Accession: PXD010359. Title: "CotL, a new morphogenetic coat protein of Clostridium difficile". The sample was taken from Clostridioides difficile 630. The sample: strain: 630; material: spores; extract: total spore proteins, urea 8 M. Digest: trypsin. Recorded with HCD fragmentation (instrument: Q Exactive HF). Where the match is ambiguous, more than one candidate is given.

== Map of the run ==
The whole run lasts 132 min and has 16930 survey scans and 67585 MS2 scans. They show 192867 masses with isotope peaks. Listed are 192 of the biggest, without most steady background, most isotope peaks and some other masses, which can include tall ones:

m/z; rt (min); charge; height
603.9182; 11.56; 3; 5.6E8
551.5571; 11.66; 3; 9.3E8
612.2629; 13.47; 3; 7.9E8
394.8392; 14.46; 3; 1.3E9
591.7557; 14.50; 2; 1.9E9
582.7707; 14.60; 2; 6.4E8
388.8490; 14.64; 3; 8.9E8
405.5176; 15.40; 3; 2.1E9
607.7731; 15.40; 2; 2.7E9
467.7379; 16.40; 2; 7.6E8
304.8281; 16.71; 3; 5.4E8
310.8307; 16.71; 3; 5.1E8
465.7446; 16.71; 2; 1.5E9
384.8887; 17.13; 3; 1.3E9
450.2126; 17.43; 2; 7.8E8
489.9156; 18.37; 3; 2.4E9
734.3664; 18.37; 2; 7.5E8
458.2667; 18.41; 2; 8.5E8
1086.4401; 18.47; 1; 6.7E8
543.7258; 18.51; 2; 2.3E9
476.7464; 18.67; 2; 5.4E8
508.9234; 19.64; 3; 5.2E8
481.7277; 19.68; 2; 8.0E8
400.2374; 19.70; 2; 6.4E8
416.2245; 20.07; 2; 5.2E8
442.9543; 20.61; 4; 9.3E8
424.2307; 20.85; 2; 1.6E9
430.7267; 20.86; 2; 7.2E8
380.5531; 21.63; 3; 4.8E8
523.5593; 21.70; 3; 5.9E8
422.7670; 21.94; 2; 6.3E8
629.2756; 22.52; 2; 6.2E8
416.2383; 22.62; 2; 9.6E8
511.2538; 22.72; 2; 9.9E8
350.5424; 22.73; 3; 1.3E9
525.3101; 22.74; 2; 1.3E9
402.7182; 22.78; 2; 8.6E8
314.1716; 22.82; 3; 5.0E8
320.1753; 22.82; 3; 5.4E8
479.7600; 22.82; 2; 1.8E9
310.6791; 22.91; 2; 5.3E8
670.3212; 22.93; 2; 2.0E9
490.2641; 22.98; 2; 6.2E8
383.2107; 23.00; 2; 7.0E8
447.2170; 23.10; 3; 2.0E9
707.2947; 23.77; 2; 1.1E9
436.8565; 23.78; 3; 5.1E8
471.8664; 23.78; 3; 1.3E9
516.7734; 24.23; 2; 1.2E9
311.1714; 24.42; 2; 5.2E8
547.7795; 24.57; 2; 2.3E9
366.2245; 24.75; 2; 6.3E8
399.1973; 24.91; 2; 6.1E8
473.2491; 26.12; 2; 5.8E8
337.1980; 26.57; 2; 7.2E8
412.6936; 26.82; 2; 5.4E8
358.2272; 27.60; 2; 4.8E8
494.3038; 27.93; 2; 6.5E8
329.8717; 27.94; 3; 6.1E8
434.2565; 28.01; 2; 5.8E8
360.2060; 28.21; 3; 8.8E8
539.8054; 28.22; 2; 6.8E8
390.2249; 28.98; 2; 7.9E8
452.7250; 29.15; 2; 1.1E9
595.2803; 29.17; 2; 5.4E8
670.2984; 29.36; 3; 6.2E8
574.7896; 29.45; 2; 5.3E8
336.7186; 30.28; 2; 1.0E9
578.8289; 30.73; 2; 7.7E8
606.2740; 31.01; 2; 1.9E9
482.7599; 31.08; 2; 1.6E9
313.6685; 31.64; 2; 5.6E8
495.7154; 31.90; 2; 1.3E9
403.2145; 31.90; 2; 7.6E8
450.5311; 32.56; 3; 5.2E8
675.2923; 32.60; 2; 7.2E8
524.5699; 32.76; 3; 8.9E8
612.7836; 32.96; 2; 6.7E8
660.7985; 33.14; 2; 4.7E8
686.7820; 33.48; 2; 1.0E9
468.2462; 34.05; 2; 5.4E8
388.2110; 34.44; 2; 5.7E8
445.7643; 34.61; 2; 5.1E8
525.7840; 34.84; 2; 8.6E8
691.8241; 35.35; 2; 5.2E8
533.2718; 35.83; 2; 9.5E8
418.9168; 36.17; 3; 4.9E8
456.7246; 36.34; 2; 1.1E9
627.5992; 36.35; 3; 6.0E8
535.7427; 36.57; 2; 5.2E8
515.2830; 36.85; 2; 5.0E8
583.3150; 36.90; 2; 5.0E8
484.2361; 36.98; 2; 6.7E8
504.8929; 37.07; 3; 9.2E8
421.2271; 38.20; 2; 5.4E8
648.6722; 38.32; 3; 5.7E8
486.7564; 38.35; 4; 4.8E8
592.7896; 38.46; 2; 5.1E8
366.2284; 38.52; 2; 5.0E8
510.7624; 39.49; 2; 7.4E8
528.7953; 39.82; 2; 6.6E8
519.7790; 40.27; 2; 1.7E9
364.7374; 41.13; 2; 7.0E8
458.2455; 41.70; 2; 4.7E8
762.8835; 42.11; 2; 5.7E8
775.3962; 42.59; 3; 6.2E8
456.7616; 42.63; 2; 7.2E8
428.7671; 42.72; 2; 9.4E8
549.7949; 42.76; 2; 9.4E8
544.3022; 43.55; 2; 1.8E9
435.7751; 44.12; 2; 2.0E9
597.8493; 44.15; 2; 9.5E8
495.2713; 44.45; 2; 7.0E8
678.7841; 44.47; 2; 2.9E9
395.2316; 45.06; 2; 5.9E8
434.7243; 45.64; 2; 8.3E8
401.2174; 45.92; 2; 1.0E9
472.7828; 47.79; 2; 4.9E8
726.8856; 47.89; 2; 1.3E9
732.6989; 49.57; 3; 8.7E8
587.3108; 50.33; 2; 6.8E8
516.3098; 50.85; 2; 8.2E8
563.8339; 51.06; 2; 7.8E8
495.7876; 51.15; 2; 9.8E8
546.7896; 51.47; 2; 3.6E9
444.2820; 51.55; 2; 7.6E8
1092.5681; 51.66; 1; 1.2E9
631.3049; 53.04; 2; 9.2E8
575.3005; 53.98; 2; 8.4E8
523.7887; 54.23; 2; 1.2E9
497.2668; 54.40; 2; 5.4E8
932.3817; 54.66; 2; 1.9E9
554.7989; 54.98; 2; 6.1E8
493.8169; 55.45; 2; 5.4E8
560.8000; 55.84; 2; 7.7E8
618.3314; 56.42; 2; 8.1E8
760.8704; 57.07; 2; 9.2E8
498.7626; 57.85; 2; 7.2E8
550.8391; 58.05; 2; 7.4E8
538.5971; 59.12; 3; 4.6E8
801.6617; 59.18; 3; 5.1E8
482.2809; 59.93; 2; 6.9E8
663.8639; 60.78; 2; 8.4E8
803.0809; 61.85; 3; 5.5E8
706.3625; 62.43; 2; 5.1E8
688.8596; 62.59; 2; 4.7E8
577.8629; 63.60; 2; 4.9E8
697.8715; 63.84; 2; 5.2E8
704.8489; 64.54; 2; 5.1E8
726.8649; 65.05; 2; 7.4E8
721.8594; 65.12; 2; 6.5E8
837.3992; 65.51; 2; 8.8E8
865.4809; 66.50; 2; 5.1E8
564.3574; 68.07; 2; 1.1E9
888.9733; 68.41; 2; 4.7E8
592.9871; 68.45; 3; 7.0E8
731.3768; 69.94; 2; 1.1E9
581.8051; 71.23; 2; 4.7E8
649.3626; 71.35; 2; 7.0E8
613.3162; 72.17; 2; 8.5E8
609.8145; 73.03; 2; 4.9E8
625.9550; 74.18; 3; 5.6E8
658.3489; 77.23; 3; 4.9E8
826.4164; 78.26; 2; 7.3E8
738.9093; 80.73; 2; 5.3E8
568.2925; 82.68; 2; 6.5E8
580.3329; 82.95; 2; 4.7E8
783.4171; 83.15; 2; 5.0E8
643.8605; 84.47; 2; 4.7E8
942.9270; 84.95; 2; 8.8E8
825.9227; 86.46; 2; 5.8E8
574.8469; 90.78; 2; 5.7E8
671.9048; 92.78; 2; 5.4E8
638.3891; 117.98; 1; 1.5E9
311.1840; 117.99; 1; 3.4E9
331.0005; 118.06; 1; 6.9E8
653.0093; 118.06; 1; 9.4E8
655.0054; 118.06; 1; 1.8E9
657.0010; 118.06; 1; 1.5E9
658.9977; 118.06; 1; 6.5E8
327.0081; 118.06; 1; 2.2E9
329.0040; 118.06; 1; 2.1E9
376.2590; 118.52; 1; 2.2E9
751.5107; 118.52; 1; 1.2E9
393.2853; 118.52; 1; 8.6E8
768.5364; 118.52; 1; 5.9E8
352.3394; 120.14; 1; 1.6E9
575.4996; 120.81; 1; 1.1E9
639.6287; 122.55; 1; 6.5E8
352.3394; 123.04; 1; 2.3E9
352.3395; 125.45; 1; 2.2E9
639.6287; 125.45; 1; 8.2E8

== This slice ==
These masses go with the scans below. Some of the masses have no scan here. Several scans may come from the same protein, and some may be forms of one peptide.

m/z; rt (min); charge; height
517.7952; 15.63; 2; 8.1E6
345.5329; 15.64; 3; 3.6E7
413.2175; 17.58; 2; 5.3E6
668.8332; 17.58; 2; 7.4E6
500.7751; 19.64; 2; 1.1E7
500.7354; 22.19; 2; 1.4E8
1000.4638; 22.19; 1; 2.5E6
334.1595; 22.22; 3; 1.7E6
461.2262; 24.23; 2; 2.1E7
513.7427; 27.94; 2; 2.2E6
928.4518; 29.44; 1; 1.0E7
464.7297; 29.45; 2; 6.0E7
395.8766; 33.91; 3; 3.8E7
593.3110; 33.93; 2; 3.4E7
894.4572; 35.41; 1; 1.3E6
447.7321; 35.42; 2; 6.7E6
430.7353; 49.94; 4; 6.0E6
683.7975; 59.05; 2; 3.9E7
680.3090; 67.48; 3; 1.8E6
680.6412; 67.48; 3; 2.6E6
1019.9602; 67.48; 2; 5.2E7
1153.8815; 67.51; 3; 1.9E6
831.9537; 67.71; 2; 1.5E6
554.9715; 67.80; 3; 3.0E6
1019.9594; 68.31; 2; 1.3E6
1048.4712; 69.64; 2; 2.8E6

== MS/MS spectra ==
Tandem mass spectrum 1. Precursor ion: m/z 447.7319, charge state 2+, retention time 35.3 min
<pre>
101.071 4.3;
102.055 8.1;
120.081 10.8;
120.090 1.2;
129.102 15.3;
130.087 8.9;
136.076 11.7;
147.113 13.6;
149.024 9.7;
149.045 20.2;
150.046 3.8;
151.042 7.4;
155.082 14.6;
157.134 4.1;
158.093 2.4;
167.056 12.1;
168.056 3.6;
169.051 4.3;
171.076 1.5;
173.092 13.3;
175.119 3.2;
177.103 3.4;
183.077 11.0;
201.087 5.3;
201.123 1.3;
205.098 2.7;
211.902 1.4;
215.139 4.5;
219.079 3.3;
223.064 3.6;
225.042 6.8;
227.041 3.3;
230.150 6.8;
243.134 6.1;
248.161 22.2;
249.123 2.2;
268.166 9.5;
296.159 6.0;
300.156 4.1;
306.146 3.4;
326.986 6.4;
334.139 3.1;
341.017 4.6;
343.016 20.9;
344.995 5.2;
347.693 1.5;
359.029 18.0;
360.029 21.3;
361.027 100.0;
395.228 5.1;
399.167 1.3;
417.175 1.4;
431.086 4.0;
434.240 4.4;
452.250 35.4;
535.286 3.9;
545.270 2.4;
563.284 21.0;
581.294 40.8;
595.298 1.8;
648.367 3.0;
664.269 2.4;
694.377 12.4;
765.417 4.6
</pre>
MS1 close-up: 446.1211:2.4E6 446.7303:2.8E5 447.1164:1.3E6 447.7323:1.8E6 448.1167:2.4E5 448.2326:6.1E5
Assigned peaks:
147.11	y1 +K
248.16	y2 +T
395.23	y3 +F
452.25	y4 +G
581.29	y5 +E
694.38	y6 +I
347.69	y6++
765.42	y7 +A
201.09	b2 +EA
129.10	y1-H2O
130.09	y1-NH3
230.15	y2-H2O
434.24	y4-H2O
563.28	y5-H2O
183.08	b2-H2O
296.16	b3-H2O
102.06	a1
173.09	a2
300.16	int IEG
306.15	int GFT
334.14	int EGF
120.08	imm(F)
First choice: EAIEGFTK
How sure: secure
From: Glycosyl transferase, family 2 (CD630_33500, Q180J5)

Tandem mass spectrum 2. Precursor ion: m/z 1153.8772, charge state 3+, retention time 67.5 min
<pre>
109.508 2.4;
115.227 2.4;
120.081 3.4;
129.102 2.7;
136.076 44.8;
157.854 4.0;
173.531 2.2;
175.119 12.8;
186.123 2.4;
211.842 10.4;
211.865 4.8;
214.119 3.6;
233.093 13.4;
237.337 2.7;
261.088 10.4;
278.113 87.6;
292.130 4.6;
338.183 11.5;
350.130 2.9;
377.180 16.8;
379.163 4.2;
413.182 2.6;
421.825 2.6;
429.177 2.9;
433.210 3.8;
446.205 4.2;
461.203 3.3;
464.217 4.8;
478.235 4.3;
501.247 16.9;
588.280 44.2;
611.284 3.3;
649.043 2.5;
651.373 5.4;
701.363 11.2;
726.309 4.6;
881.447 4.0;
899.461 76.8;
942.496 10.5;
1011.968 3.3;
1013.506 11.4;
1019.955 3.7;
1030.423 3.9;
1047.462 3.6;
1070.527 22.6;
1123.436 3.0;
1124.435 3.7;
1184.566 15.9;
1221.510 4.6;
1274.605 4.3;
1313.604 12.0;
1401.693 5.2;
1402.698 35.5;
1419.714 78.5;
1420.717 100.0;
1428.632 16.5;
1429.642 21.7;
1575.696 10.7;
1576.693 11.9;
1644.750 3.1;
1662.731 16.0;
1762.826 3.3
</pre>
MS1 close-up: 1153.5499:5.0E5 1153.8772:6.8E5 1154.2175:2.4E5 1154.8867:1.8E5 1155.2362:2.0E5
Assigned peaks:
175.12	y1 +R
338.18	y2 +Y
501.25	y3 +Y
588.28	y4 +S
701.36	y5 +L
899.46	y7 +PT
1013.51	y8 +N
1070.53	y9 +G
1184.57	y10 +N
1313.60	y11 +E
1428.63	y12 +D
1575.70	y13 +F
1662.73	y14 +S
1019.96	y17++ +YNV
1419.71	b13
881.45	y7-H2O
1644.75	y14-H2O
1401.69	b13-H2O
1402.70	b13-NH3
186.12	int NV-CO
214.12	int NV
278.11	int YN
377.18	int YNV
464.22	int YNVS
120.08	imm(F)
136.08	imm(Y)
1420.72	b13 isotope
1429.64	y12 isotope
1576.69	y13 isotope
First choice: ESLDTSIDIVM(ox)AKYNVSFDENGNPTLSYYR at M+2
How sure: probable
From: Glycosyl transferase, family 2 (CD630_33500, Q180J5)

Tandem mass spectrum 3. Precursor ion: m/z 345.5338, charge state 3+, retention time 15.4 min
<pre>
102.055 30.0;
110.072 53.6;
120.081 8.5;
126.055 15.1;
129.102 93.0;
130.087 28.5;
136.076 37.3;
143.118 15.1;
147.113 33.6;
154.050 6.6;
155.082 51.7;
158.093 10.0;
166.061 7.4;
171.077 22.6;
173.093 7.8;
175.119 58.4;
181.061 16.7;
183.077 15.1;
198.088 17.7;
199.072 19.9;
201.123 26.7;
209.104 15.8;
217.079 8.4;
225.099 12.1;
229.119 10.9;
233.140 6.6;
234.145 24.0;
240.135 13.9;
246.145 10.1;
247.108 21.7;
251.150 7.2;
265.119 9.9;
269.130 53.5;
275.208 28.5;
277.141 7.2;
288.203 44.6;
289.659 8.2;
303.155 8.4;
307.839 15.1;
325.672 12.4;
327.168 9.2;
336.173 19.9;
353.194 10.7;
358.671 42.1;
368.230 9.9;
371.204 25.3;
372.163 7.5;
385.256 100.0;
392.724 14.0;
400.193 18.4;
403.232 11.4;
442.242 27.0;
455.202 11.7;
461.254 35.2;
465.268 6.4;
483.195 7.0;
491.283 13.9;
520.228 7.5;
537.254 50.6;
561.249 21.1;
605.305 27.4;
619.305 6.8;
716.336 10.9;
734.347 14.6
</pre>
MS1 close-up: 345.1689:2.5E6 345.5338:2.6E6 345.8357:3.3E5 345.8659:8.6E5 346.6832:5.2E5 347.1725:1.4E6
Assigned peaks:
175.12	y1 +R
288.20	y2 +L
385.26	y3 +P
392.72	y6++ +RQD
461.25	y7++ +H
307.84	y7+++
251.15	b2 +LH
325.67	b5++ +RQD
158.09	y1-NH3
368.23	y3-NH3
233.14	b2-H2O
400.19	int RQD
537.25	int HRQD
110.07	imm(H)
First choice: LHRQDPLR
How sure: secure
From: Glycosyl transferase, family 2 (CD630_33500, Q180J5)

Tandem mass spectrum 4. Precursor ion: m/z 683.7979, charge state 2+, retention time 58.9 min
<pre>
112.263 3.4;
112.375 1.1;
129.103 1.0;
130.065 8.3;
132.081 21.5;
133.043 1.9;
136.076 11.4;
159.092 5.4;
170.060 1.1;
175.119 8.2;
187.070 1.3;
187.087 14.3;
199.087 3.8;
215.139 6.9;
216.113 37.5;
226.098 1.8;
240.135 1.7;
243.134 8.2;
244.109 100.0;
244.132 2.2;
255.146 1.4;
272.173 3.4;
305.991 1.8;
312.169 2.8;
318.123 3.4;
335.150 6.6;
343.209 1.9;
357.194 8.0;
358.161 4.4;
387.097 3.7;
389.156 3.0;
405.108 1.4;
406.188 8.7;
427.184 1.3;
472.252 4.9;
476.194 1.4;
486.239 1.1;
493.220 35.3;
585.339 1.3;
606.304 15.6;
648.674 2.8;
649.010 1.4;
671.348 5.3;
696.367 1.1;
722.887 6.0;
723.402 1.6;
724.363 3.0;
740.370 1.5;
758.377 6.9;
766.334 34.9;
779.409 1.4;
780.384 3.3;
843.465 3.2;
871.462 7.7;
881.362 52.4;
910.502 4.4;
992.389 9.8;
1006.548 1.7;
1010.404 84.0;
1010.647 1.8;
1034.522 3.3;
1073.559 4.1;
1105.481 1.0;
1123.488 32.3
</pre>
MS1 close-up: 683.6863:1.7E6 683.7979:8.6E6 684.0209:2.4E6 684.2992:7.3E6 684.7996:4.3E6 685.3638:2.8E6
Assigned peaks:
175.12	y1 +R
335.15	y2 +C(cam)
406.19	y3 +A
493.22	y4 +S
606.30	y5 +I
766.33	y6 +C(cam)
881.36	y7 +D
1010.40	y8 +E
1123.49	y9 +I
244.11	b2 +GW
357.19	b3 +I
486.24	b4 +E
318.12	y2-NH3
476.19	y4-NH3
992.39	y8-H2O
1105.48	y9-H2O
226.10	b2-H2O
216.11	a2
215.14	int IE-CO
243.13	int IE
358.16	int IED
387.10	int EDC(cam)-H2O
405.11	int EDC(cam)
133.04	imm(C(cam))
159.09	imm(W)
First choice: GWIEDC(cam)ISAC(cam)R
How sure: uncertain
Could also be: GWLEDC(cam)ISAC(cam)R, uncertain
The I/L forms fit the peaks equally well.
From: Glycosyl transferase, family 2 (CD630_33500, Q180J5)

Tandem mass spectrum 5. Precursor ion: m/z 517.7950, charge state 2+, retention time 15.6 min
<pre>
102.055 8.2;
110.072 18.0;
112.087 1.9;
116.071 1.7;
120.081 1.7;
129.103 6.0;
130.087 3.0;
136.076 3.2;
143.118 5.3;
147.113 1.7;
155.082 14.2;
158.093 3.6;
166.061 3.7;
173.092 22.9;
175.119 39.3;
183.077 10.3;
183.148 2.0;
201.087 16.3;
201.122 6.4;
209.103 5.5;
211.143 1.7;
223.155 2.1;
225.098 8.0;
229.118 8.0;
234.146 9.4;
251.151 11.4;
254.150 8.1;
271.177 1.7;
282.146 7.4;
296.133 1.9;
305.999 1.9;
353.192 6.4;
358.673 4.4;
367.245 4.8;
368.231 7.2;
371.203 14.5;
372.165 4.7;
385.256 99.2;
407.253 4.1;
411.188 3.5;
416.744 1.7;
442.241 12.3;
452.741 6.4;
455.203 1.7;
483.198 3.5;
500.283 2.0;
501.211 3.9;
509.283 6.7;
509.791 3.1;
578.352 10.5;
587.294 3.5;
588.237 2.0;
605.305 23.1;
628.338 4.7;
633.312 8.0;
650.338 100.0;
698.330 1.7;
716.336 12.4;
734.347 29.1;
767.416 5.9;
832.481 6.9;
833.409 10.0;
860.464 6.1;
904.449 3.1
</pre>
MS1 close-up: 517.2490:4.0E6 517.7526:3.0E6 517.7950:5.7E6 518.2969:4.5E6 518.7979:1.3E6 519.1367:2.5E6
The same neutral mass as scan 3, in a different charge state and at about the same time. The peaks in common include scan 3's b2, y1 and y3.
Assigned peaks:
175.12	y1 +R
385.26	y3 +PL
500.28	y4 +D
628.34	y5 +Q
251.15	b2 +LH
407.25	b3 +R
650.34	b5 +QD
158.09	y1-NH3
271.18	y2-NH3
367.25	y3-H2O
368.23	y3-NH3
767.42	y6-NH3
452.74	y7-NH3++
633.31	b5-NH3
223.16	a2
509.28	precursor-NH3++
183.15	int PL-CO
211.14	int PL
110.07	imm(H)
112.09	imm(R-NH3)
First choice: LHRQDPLR
How sure: secure
From: Glycosyl transferase, family 2 (CD630_33500, Q180J5)

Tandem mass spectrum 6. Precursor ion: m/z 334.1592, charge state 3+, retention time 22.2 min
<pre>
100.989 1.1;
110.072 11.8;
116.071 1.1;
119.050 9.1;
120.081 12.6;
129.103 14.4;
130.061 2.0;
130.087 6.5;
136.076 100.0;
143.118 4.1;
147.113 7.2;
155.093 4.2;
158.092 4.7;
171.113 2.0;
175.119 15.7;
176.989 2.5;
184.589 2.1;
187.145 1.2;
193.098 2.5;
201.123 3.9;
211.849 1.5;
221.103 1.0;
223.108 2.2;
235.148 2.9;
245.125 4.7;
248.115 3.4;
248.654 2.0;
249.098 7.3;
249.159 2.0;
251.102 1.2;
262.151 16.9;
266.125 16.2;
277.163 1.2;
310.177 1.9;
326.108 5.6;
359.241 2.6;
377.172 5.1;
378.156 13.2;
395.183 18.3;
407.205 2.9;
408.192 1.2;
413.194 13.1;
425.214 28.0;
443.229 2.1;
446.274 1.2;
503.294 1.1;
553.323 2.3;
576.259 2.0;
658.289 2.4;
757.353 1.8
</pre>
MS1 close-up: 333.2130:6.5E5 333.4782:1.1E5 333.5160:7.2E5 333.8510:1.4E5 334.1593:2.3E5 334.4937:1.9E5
Assigned peaks:
175.12	y1 +R
262.15	y2 +S
425.21	y3 +Y
266.13	b2 +HQ
413.19	b3 +F
576.26	b4 +Y
158.09	y1-NH3
245.13	y2-NH3
407.21	y3-H2O
408.19	y3-NH3
248.12	b2-H2O
249.10	b2-NH3
395.18	b3-H2O
223.11	int YS-CO
251.10	int YS
110.07	imm(H)
120.08	imm(F)
136.08	imm(Y)
First choice: HQFYYSR
How sure: secure
From: Glycosyl transferase, family 2 (CD630_33500, Q180J5)

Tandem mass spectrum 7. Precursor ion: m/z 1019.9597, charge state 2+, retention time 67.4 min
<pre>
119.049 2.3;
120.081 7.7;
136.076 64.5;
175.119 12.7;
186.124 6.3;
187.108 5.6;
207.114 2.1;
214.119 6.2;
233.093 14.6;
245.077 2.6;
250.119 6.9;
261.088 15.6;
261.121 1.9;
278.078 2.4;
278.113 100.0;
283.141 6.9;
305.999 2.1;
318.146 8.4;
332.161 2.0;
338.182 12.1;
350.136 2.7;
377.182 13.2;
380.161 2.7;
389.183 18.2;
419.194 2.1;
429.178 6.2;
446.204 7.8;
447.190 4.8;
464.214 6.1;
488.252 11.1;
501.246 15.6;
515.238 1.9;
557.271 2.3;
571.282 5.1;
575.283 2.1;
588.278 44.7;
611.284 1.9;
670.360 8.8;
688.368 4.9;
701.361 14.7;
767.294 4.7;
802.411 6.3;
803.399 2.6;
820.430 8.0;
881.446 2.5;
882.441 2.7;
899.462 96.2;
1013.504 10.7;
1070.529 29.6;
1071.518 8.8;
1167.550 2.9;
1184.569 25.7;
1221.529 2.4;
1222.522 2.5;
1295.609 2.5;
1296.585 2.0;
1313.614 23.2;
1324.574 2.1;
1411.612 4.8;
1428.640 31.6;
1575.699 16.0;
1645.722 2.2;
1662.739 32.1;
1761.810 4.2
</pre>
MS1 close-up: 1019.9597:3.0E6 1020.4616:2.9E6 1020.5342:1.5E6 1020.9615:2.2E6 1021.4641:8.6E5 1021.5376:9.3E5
Assigned peaks:
175.12	y1 +R
338.18	y2 +Y
501.25	y3 +Y
588.28	y4 +S
701.36	y5 +L
802.41	y6 +T
899.46	y7 +P
1013.50	y8 +N
1070.53	y9 +G
1184.57	y10 +N
1313.61	y11 +E
1428.64	y12 +D
1575.70	y13 +F
1662.74	y14 +S
1761.81	y15 +V
278.11	b2 +YN
377.18	b3 +V
464.21	b4 +S
611.28	b5 +F
881.45	y7-H2O
882.44	y7-NH3
1167.55	y10-NH3
1295.61	y11-H2O
1296.59	y11-NH3
1411.61	y12-NH3
1645.72	y14-NH3
261.09	b2-NH3
446.20	b4-H2O
447.19	b4-NH3
250.12	a2
186.12	int NV-CO
187.11	int VS
214.12	int NV
245.08	int DE
350.14	int SFD
120.08	imm(F)
136.08	imm(Y)
First choice: YNVSFDENGNPTLSYYR
How sure: secure
From: Glycosyl transferase, family 2 (CD630_33500, Q180J5)

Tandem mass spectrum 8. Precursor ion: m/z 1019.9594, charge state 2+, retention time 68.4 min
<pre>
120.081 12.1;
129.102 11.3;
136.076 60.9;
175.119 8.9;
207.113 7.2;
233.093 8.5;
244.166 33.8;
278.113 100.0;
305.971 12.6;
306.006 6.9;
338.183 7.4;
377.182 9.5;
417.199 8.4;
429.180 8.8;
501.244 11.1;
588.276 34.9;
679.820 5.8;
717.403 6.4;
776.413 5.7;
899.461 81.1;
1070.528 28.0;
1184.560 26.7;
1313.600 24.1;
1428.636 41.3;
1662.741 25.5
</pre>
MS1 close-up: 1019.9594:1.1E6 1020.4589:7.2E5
Same precursor as scan 7. Shared peaks include scan 7's y3, y4, y7, y9, y10, y11, y12 and y14.
Assigned peaks:
175.12	y1 +R
338.18	y2 +Y
501.24	y3 +Y
588.28	y4 +S
899.46	y7 +PTL
1070.53	y9 +GN
1184.56	y10 +N
1313.60	y11 +E
1428.64	y12 +D
1662.74	y14 +SF
278.11	b2 +YN
377.18	b3 +V
120.08	imm(F)
136.08	imm(Y)
First choice: YNVSFDENGNPTLSYYR
How sure: secure
From: Glycosyl transferase, family 2 (CD630_33500, Q180J5)

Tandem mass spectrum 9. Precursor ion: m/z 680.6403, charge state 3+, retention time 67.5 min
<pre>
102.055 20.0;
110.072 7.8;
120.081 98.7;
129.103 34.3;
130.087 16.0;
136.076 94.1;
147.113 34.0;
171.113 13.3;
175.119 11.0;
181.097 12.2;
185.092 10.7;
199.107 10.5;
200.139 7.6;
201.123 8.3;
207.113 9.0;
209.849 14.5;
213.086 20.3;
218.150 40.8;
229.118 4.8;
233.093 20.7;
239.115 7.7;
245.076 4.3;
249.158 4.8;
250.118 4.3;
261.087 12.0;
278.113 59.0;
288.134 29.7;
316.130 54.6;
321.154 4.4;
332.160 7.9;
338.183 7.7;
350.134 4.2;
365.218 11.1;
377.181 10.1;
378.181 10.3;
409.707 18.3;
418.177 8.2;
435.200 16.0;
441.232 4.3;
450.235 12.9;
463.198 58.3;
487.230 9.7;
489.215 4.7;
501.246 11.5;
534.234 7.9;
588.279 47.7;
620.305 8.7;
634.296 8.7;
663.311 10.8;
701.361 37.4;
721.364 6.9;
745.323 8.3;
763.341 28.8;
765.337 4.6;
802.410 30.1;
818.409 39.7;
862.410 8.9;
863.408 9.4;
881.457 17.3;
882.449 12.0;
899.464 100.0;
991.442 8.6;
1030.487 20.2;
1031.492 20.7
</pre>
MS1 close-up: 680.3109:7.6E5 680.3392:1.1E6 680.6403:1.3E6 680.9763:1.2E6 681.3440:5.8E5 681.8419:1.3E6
Against scan 7, the neutral mass is about 0.99 Da heavier. Shared peaks include scan 7's b3, y1, y2, y3, y4, y5, y6 and y7.
Assigned peaks:
175.12	y1 +R
338.18	y2 +Y
501.25	y3 +Y
588.28	y4 +S
701.36	y5 +L
802.41	y6 +T
899.46	y7 +P
450.24	y7++
278.11	b2 +YN
377.18	b3 +V
321.15	y2-NH3
881.46	y7-H2O
441.23	y7-H2O++
261.09	b2-NH3
250.12	a2
171.11	int PT-CO
181.10	int PT-H2O
199.11	int PT
201.12	int LS
245.08	int DE
350.13	int SFD
102.06	imm(E)
120.08	imm(F)
136.08	imm(Y)
First choice: YNVSFDEN(deam)GNPTLSYYR
How sure: uncertain
Could also be: YNVSFDENGNPTLSYYR at M+1, outside chance; YNVSFDENGN(deam)PTLSYYR, outside chance
The extra dalton could be deamidation or an isotope peak.
From: Glycosyl transferase, family 2 (CD630_33500, Q180J5)

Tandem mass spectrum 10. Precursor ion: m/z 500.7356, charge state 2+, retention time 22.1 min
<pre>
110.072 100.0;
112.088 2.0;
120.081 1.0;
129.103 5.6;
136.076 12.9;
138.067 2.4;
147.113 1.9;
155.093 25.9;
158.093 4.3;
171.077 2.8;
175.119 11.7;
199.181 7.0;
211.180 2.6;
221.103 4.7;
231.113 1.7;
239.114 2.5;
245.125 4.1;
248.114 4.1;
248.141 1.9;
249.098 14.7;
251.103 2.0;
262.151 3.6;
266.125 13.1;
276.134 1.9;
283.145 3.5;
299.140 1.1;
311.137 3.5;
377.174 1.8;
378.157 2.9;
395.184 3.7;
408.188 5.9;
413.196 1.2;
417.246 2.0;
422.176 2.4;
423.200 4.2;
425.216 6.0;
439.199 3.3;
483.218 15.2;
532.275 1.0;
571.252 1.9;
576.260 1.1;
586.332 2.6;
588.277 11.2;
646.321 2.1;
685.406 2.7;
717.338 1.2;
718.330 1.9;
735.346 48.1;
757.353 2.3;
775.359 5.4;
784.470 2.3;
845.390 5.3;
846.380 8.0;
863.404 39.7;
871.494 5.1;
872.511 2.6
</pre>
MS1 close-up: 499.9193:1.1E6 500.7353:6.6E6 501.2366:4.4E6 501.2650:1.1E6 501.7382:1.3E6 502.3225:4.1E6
The same neutral mass as scan 6, at another charge and at about the same time. Recurring here: that scan's b2, b3, b4, y1, y2 and y3.
Assigned peaks:
175.12	y1 +R
262.15	y2 +S
425.22	y3 +Y
588.28	y4 +Y
735.35	y5 +F
863.40	y6 +Q
266.13	b2 +HQ
413.20	b3 +F
576.26	b4 +Y
158.09	y1-NH3
245.13	y2-NH3
408.19	y3-NH3
571.25	y4-NH3
717.34	y5-H2O
718.33	y5-NH3
845.39	y6-H2O
846.38	y6-NH3
423.20	y6-H2O++
248.11	b2-H2O
249.10	b2-NH3
395.18	b3-H2O
248.14	int QF-CO
251.10	int YS
276.13	int QF
283.15	int FY-CO
311.14	int FY
439.20	int QFY
110.07	imm(H)
112.09	imm(R-NH3)
120.08	imm(F)
136.08	imm(Y)
First choice: HQFYYSR
How sure: secure
From: Glycosyl transferase, family 2 (CD630_33500, Q180J5)

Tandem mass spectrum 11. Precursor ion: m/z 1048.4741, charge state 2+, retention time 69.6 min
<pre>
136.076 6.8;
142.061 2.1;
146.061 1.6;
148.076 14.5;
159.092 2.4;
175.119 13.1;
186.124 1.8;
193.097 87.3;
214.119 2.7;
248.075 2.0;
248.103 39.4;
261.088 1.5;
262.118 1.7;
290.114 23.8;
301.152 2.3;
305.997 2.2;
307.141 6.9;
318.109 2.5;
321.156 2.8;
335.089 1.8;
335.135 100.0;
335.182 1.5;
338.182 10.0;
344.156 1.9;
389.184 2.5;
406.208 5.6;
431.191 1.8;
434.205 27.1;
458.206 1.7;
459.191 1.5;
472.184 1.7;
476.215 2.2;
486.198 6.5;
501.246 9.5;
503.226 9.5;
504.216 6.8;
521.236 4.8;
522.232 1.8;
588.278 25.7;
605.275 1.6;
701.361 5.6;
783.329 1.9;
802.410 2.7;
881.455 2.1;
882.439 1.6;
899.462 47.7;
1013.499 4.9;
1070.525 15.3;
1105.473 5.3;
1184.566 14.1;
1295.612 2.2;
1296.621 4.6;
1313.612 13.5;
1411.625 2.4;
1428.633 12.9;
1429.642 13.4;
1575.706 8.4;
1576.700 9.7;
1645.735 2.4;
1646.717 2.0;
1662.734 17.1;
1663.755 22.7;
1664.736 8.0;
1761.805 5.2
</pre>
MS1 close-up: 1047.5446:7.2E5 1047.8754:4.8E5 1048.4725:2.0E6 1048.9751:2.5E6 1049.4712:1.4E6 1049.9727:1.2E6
Compared with scan 7, this peptide measures about 57.03 Da heavier. The peaks in common include that scan's y8, y9, y10, y11, y12, y13, y14 and y15. Moved by the same mass: that scan's b2 to 335.14, b3 to 434.21, b4 to 521.24.
Assigned peaks:
175.12	y1 +R
338.18	y2 +Y
501.25	y3 +Y
588.28	y4 +S
701.36	y5 +L
802.41	y6 +T
899.46	y7 +P
1013.50	y8 +N
1070.53	y9 +G
1184.57	y10 +N
1313.61	y11 +E
1428.63	y12 +D
1575.71	y13 +F
1662.73	y14 +S
1761.81	y15 +V
335.14	b2 +(cam)-YN
434.21	b3 +V
521.24	b4 +S
783.33	b6 +FD
321.16	y2-NH3
881.46	y7-H2O
882.44	y7-NH3
1295.61	y11-H2O
1411.63	y12-NH3
318.11	b2-NH3
503.23	b4-H2O
193.10	a1
307.14	a2
406.21	a3
186.12	int NV-CO
214.12	int NV
301.15	int NVS
136.08	imm(Y)
1429.64	y12 isotope
1576.70	y13 isotope
First choice: (cam)-YNVSFDENGNPTLSYYR
How sure: favoured
From: Glycosyl transferase, family 2 (CD630_33500, Q180J5), if the peptide is right

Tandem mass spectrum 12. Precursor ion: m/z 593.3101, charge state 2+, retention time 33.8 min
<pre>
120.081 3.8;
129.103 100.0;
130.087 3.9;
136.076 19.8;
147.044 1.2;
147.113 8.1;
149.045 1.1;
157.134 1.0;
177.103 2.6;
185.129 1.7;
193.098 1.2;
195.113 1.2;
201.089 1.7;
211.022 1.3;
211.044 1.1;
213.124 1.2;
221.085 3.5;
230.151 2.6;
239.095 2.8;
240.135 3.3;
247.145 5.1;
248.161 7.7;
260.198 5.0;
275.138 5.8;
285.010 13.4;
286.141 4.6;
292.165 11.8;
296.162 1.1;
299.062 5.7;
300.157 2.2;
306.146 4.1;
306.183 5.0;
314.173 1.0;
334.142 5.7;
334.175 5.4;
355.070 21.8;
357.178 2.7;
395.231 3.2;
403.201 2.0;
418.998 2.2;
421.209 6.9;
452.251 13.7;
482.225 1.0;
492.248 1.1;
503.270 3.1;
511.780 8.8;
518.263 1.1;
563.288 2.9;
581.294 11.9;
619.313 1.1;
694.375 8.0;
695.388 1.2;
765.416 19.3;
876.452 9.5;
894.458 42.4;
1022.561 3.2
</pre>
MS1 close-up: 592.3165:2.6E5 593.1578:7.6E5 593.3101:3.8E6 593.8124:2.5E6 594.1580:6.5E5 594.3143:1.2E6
Compared with scan 1, this peptide measures about 291.16 Da heavier. The peaks in common include that scan's y1, y2, y3, y4, y5, y6 and y7. Moved by the same mass: that scan's b2 to 492.25 (b4 here).
Assigned peaks:
147.11	y1 +K
248.16	y2 +T
395.23	y3 +F
452.25	y4 +G
581.29	y5 +E
694.38	y6 +I
765.42	y7 +A
894.46	y8 +E
1022.56	y9 +K
511.78	y9++
292.17	b2 +YK
421.21	b3 +E
492.25	b4 +A
129.10	y1-H2O
130.09	y1-NH3
230.15	y2-H2O
563.29	y5-H2O
876.45	y8-H2O
503.27	y9-NH3++
275.14	b2-NH3
403.20	b3-H2O
157.13	int AI-CO
185.13	int AI
201.09	int EA
296.16	int EAI-H2O
300.16	int IEG
306.15	int GFT
314.17	int EAI
334.14	int EGF
120.08	imm(F)
136.08	imm(Y)
First choice: YKEAIEGFTK
How sure: secure
From: Glycosyl transferase, family 2 (CD630_33500, Q180J5)

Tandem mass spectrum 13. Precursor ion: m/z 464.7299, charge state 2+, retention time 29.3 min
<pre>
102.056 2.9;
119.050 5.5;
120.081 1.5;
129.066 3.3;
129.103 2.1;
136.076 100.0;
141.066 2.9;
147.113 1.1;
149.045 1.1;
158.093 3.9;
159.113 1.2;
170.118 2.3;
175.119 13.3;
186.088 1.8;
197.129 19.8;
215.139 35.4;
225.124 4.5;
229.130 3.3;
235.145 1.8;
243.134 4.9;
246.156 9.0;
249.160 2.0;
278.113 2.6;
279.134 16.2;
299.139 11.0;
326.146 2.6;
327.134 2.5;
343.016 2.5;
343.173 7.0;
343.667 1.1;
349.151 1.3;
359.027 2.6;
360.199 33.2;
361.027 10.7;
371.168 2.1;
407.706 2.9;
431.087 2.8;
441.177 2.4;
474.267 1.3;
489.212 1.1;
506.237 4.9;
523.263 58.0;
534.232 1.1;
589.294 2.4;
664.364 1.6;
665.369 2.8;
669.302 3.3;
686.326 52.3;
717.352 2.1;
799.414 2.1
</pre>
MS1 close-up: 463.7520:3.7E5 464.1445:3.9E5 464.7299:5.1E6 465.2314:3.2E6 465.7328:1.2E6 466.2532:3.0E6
Assigned peaks:
175.12	y1 +R
246.16	y2 +A
360.20	y3 +N
523.26	y4 +Y
686.33	y5 +Y
343.67	y5++
799.41	y6 +L
243.13	b2 +EL
158.09	y1-NH3
229.13	y2-NH3
343.17	y3-NH3
506.24	y4-NH3
669.30	y5-NH3
225.12	b2-H2O
102.06	a1
215.14	a2
186.09	int NA
278.11	int YN
299.14	int YY-CO
327.13	int YY
349.15	int YNA
441.18	int YYN
136.08	imm(Y)
First choice: ELYYNAR
How sure: secure
From: Glycosyl transferase, family 2 (CD630_33500, Q180J5)

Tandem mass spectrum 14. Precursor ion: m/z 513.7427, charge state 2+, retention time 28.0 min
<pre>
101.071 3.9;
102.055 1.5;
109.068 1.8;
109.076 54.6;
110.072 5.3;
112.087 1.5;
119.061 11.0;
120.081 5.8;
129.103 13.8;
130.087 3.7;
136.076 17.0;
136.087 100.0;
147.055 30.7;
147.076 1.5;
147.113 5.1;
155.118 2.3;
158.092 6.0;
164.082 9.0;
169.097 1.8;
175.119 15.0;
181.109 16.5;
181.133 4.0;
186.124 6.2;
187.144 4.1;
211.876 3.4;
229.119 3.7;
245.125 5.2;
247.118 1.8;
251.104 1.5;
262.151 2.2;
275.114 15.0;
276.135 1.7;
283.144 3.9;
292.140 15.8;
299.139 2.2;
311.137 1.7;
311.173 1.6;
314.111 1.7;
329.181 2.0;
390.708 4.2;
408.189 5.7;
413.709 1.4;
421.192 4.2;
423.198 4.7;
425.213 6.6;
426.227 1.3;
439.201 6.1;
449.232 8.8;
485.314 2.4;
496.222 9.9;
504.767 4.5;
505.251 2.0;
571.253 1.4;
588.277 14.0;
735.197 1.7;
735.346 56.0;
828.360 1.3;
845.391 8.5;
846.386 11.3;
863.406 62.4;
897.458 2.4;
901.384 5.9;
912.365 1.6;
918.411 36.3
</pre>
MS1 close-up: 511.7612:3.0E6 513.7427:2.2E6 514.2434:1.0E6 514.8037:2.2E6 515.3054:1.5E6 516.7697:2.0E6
Against scan 10, this peptide measures about 26.01 Da heavier. Recurring here: scan 10's y1, y2, y3, y4, y5 and y6. Shifted by that mass: scan 10's b2 to 292.14.
Assigned peaks:
175.12	y1 +R
262.15	y2 +S
425.21	y3 +Y
588.28	y4 +Y
735.35	y5 +F
863.41	y6 +Q
164.08	b1 +(+26)-H
292.14	b2 +Q
158.09	y1-NH3
245.13	y2-NH3
408.19	y3-NH3
571.25	y4-NH3
845.39	y6-H2O
846.39	y6-NH3
423.20	y6-H2O++
275.11	b2-NH3
421.19	b3-H2O
136.09	a1
251.10	int YS
276.14	int QF
283.14	int FY-CO
311.14	int FY
101.07	imm(Q)
110.07	imm(H)
112.09	imm(R-NH3)
120.08	imm(F)
136.08	imm(Y)
First choice: (+26)-HQFYYSR
How sure: probable
From: Glycosyl transferase, family 2 (CD630_33500, Q180J5)

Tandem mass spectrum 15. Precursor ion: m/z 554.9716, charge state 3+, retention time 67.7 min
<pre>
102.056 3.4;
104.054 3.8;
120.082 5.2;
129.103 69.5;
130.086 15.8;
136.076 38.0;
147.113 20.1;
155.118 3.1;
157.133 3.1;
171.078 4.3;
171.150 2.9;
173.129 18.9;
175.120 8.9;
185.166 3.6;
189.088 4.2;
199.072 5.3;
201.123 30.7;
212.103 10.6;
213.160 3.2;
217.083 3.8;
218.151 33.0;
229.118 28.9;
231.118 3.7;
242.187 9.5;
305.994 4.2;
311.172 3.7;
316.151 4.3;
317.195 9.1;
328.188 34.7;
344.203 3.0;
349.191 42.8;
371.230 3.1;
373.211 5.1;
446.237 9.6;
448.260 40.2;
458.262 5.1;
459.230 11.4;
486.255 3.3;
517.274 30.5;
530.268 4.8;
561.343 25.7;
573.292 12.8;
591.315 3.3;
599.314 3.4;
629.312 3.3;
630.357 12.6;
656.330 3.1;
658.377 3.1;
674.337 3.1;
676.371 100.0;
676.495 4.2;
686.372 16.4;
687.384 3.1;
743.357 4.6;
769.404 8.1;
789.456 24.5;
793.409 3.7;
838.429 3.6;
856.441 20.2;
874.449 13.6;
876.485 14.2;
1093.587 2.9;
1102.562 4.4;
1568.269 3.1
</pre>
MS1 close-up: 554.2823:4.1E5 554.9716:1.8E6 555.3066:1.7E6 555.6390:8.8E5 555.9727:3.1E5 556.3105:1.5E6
Assigned peaks:
147.11	y1 +K
218.15	y2 +A
349.19	y3 +M
448.26	y4 +V
561.34	y5 +I
676.37	y6 +D
789.46	y7 +I
876.49	y8 +S
517.27	y14+++
242.19	b2 +IK
371.23	b3 +E
458.26	b4 +S
686.37	b6 +LD
874.45	b8 +TS
1102.56	b10 +ID
129.10	y1-H2O
130.09	y1-NH3
201.12	y2-NH3
769.40	b7-H2O
856.44	b8-H2O
658.38	a6
171.08	int TS-H2O
185.17	int IV-CO
189.09	int TS
199.07	int ES-H2O
213.16	int IV
217.08	int ES
229.12	int LD
231.12	int VM
316.15	int SLD
328.19	int DIV
344.20	int IVM
459.23	int DIVM
102.06	imm(E)
104.05	imm(M)
First choice: IKESLDTSIDIVMAK
How sure: secure
From: Glycosyl transferase, family 2 (CD630_33500, Q180J5)

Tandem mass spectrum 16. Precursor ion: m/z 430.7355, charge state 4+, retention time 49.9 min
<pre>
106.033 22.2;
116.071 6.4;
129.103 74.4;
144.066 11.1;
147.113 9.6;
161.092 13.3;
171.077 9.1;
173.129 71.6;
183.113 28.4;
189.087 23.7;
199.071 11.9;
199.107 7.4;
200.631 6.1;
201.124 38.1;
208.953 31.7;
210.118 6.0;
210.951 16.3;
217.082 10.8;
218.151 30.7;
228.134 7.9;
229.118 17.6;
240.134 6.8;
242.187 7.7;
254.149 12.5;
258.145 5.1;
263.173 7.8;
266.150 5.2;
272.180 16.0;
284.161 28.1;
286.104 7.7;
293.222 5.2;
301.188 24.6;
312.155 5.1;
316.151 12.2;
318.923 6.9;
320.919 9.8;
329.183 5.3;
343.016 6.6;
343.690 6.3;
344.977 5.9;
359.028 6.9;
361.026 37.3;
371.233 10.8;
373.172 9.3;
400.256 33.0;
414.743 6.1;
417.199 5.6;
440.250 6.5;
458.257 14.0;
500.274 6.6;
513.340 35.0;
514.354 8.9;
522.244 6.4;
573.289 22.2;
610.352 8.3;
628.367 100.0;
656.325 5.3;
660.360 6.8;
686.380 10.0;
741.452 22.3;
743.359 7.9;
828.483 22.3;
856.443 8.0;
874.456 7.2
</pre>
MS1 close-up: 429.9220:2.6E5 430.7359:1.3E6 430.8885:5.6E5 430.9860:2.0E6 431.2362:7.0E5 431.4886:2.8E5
Assigned peaks: none
First choice: none found

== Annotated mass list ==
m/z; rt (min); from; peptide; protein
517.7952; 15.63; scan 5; LHRQDPLR; Glycosyl transferase, family 2 (Q180J5)
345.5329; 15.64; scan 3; LHRQDPLR; Glycosyl transferase, family 2 (Q180J5)
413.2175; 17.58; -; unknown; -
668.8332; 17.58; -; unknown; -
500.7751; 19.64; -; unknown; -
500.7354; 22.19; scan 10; HQFYYSR; Glycosyl transferase, family 2 (Q180J5)
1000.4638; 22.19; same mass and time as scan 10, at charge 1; HQFYYSR; Glycosyl transferase, family 2 (Q180J5)
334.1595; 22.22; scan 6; HQFYYSR; Glycosyl transferase, family 2 (Q180J5)
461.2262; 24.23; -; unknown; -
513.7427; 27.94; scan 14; (+26)-HQFYYSR; Glycosyl transferase, family 2 (Q180J5)
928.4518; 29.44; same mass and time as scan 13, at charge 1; ELYYNAR; Glycosyl transferase, family 2 (Q180J5)
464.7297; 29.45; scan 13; ELYYNAR; Glycosyl transferase, family 2 (Q180J5)
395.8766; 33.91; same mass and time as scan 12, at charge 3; YKEAIEGFTK; Glycosyl transferase, family 2 (Q180J5)
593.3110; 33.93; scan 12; YKEAIEGFTK; Glycosyl transferase, family 2 (Q180J5)
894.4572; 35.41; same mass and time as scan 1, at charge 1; EAIEGFTK; Glycosyl transferase, family 2 (Q180J5)
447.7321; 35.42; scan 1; EAIEGFTK; Glycosyl transferase, family 2 (Q180J5)
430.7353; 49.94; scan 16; unknown; -
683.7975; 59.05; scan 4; GWIEDC(cam)ISAC(cam)R (I or L uncertain); Glycosyl transferase, family 2 (Q180J5)
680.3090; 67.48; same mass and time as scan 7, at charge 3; YNVSFDENGNPTLSYYR; Glycosyl transferase, family 2 (Q180J5)
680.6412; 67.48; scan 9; YNVSFDEN(deam)GNPTLSYYR (uncertain); Glycosyl transferase, family 2 (Q180J5)
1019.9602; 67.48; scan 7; YNVSFDENGNPTLSYYR; Glycosyl transferase, family 2 (Q180J5)
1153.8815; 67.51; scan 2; ESLDTSIDIVM(ox)AKYNVSFDENGNPTLSYYR at M+2; Glycosyl transferase, family 2 (Q180J5)
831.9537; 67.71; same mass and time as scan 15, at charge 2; IKESLDTSIDIVMAK; Glycosyl transferase, family 2 (Q180J5)
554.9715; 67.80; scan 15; IKESLDTSIDIVMAK; Glycosyl transferase, family 2 (Q180J5)
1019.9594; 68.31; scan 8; YNVSFDENGNPTLSYYR; Glycosyl transferase, family 2 (Q180J5)
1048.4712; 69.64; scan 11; (cam)-YNVSFDENGNPTLSYYR (uncertain); Glycosyl transferase, family 2 (Q180J5), if the peptide is right

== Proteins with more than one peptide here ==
- Scans 1, 2, 3, 4, 5, 6, 7, 8, 9, 10, 12, 13, 14 and 15: 9 peptides of Glycosyl transferase, family 2 (CD630_33500, Q180J5). These scans cover residues 98-129, 167-174, 193-216 and 223-233 of its 358 residues. Scan 11 may belong here too.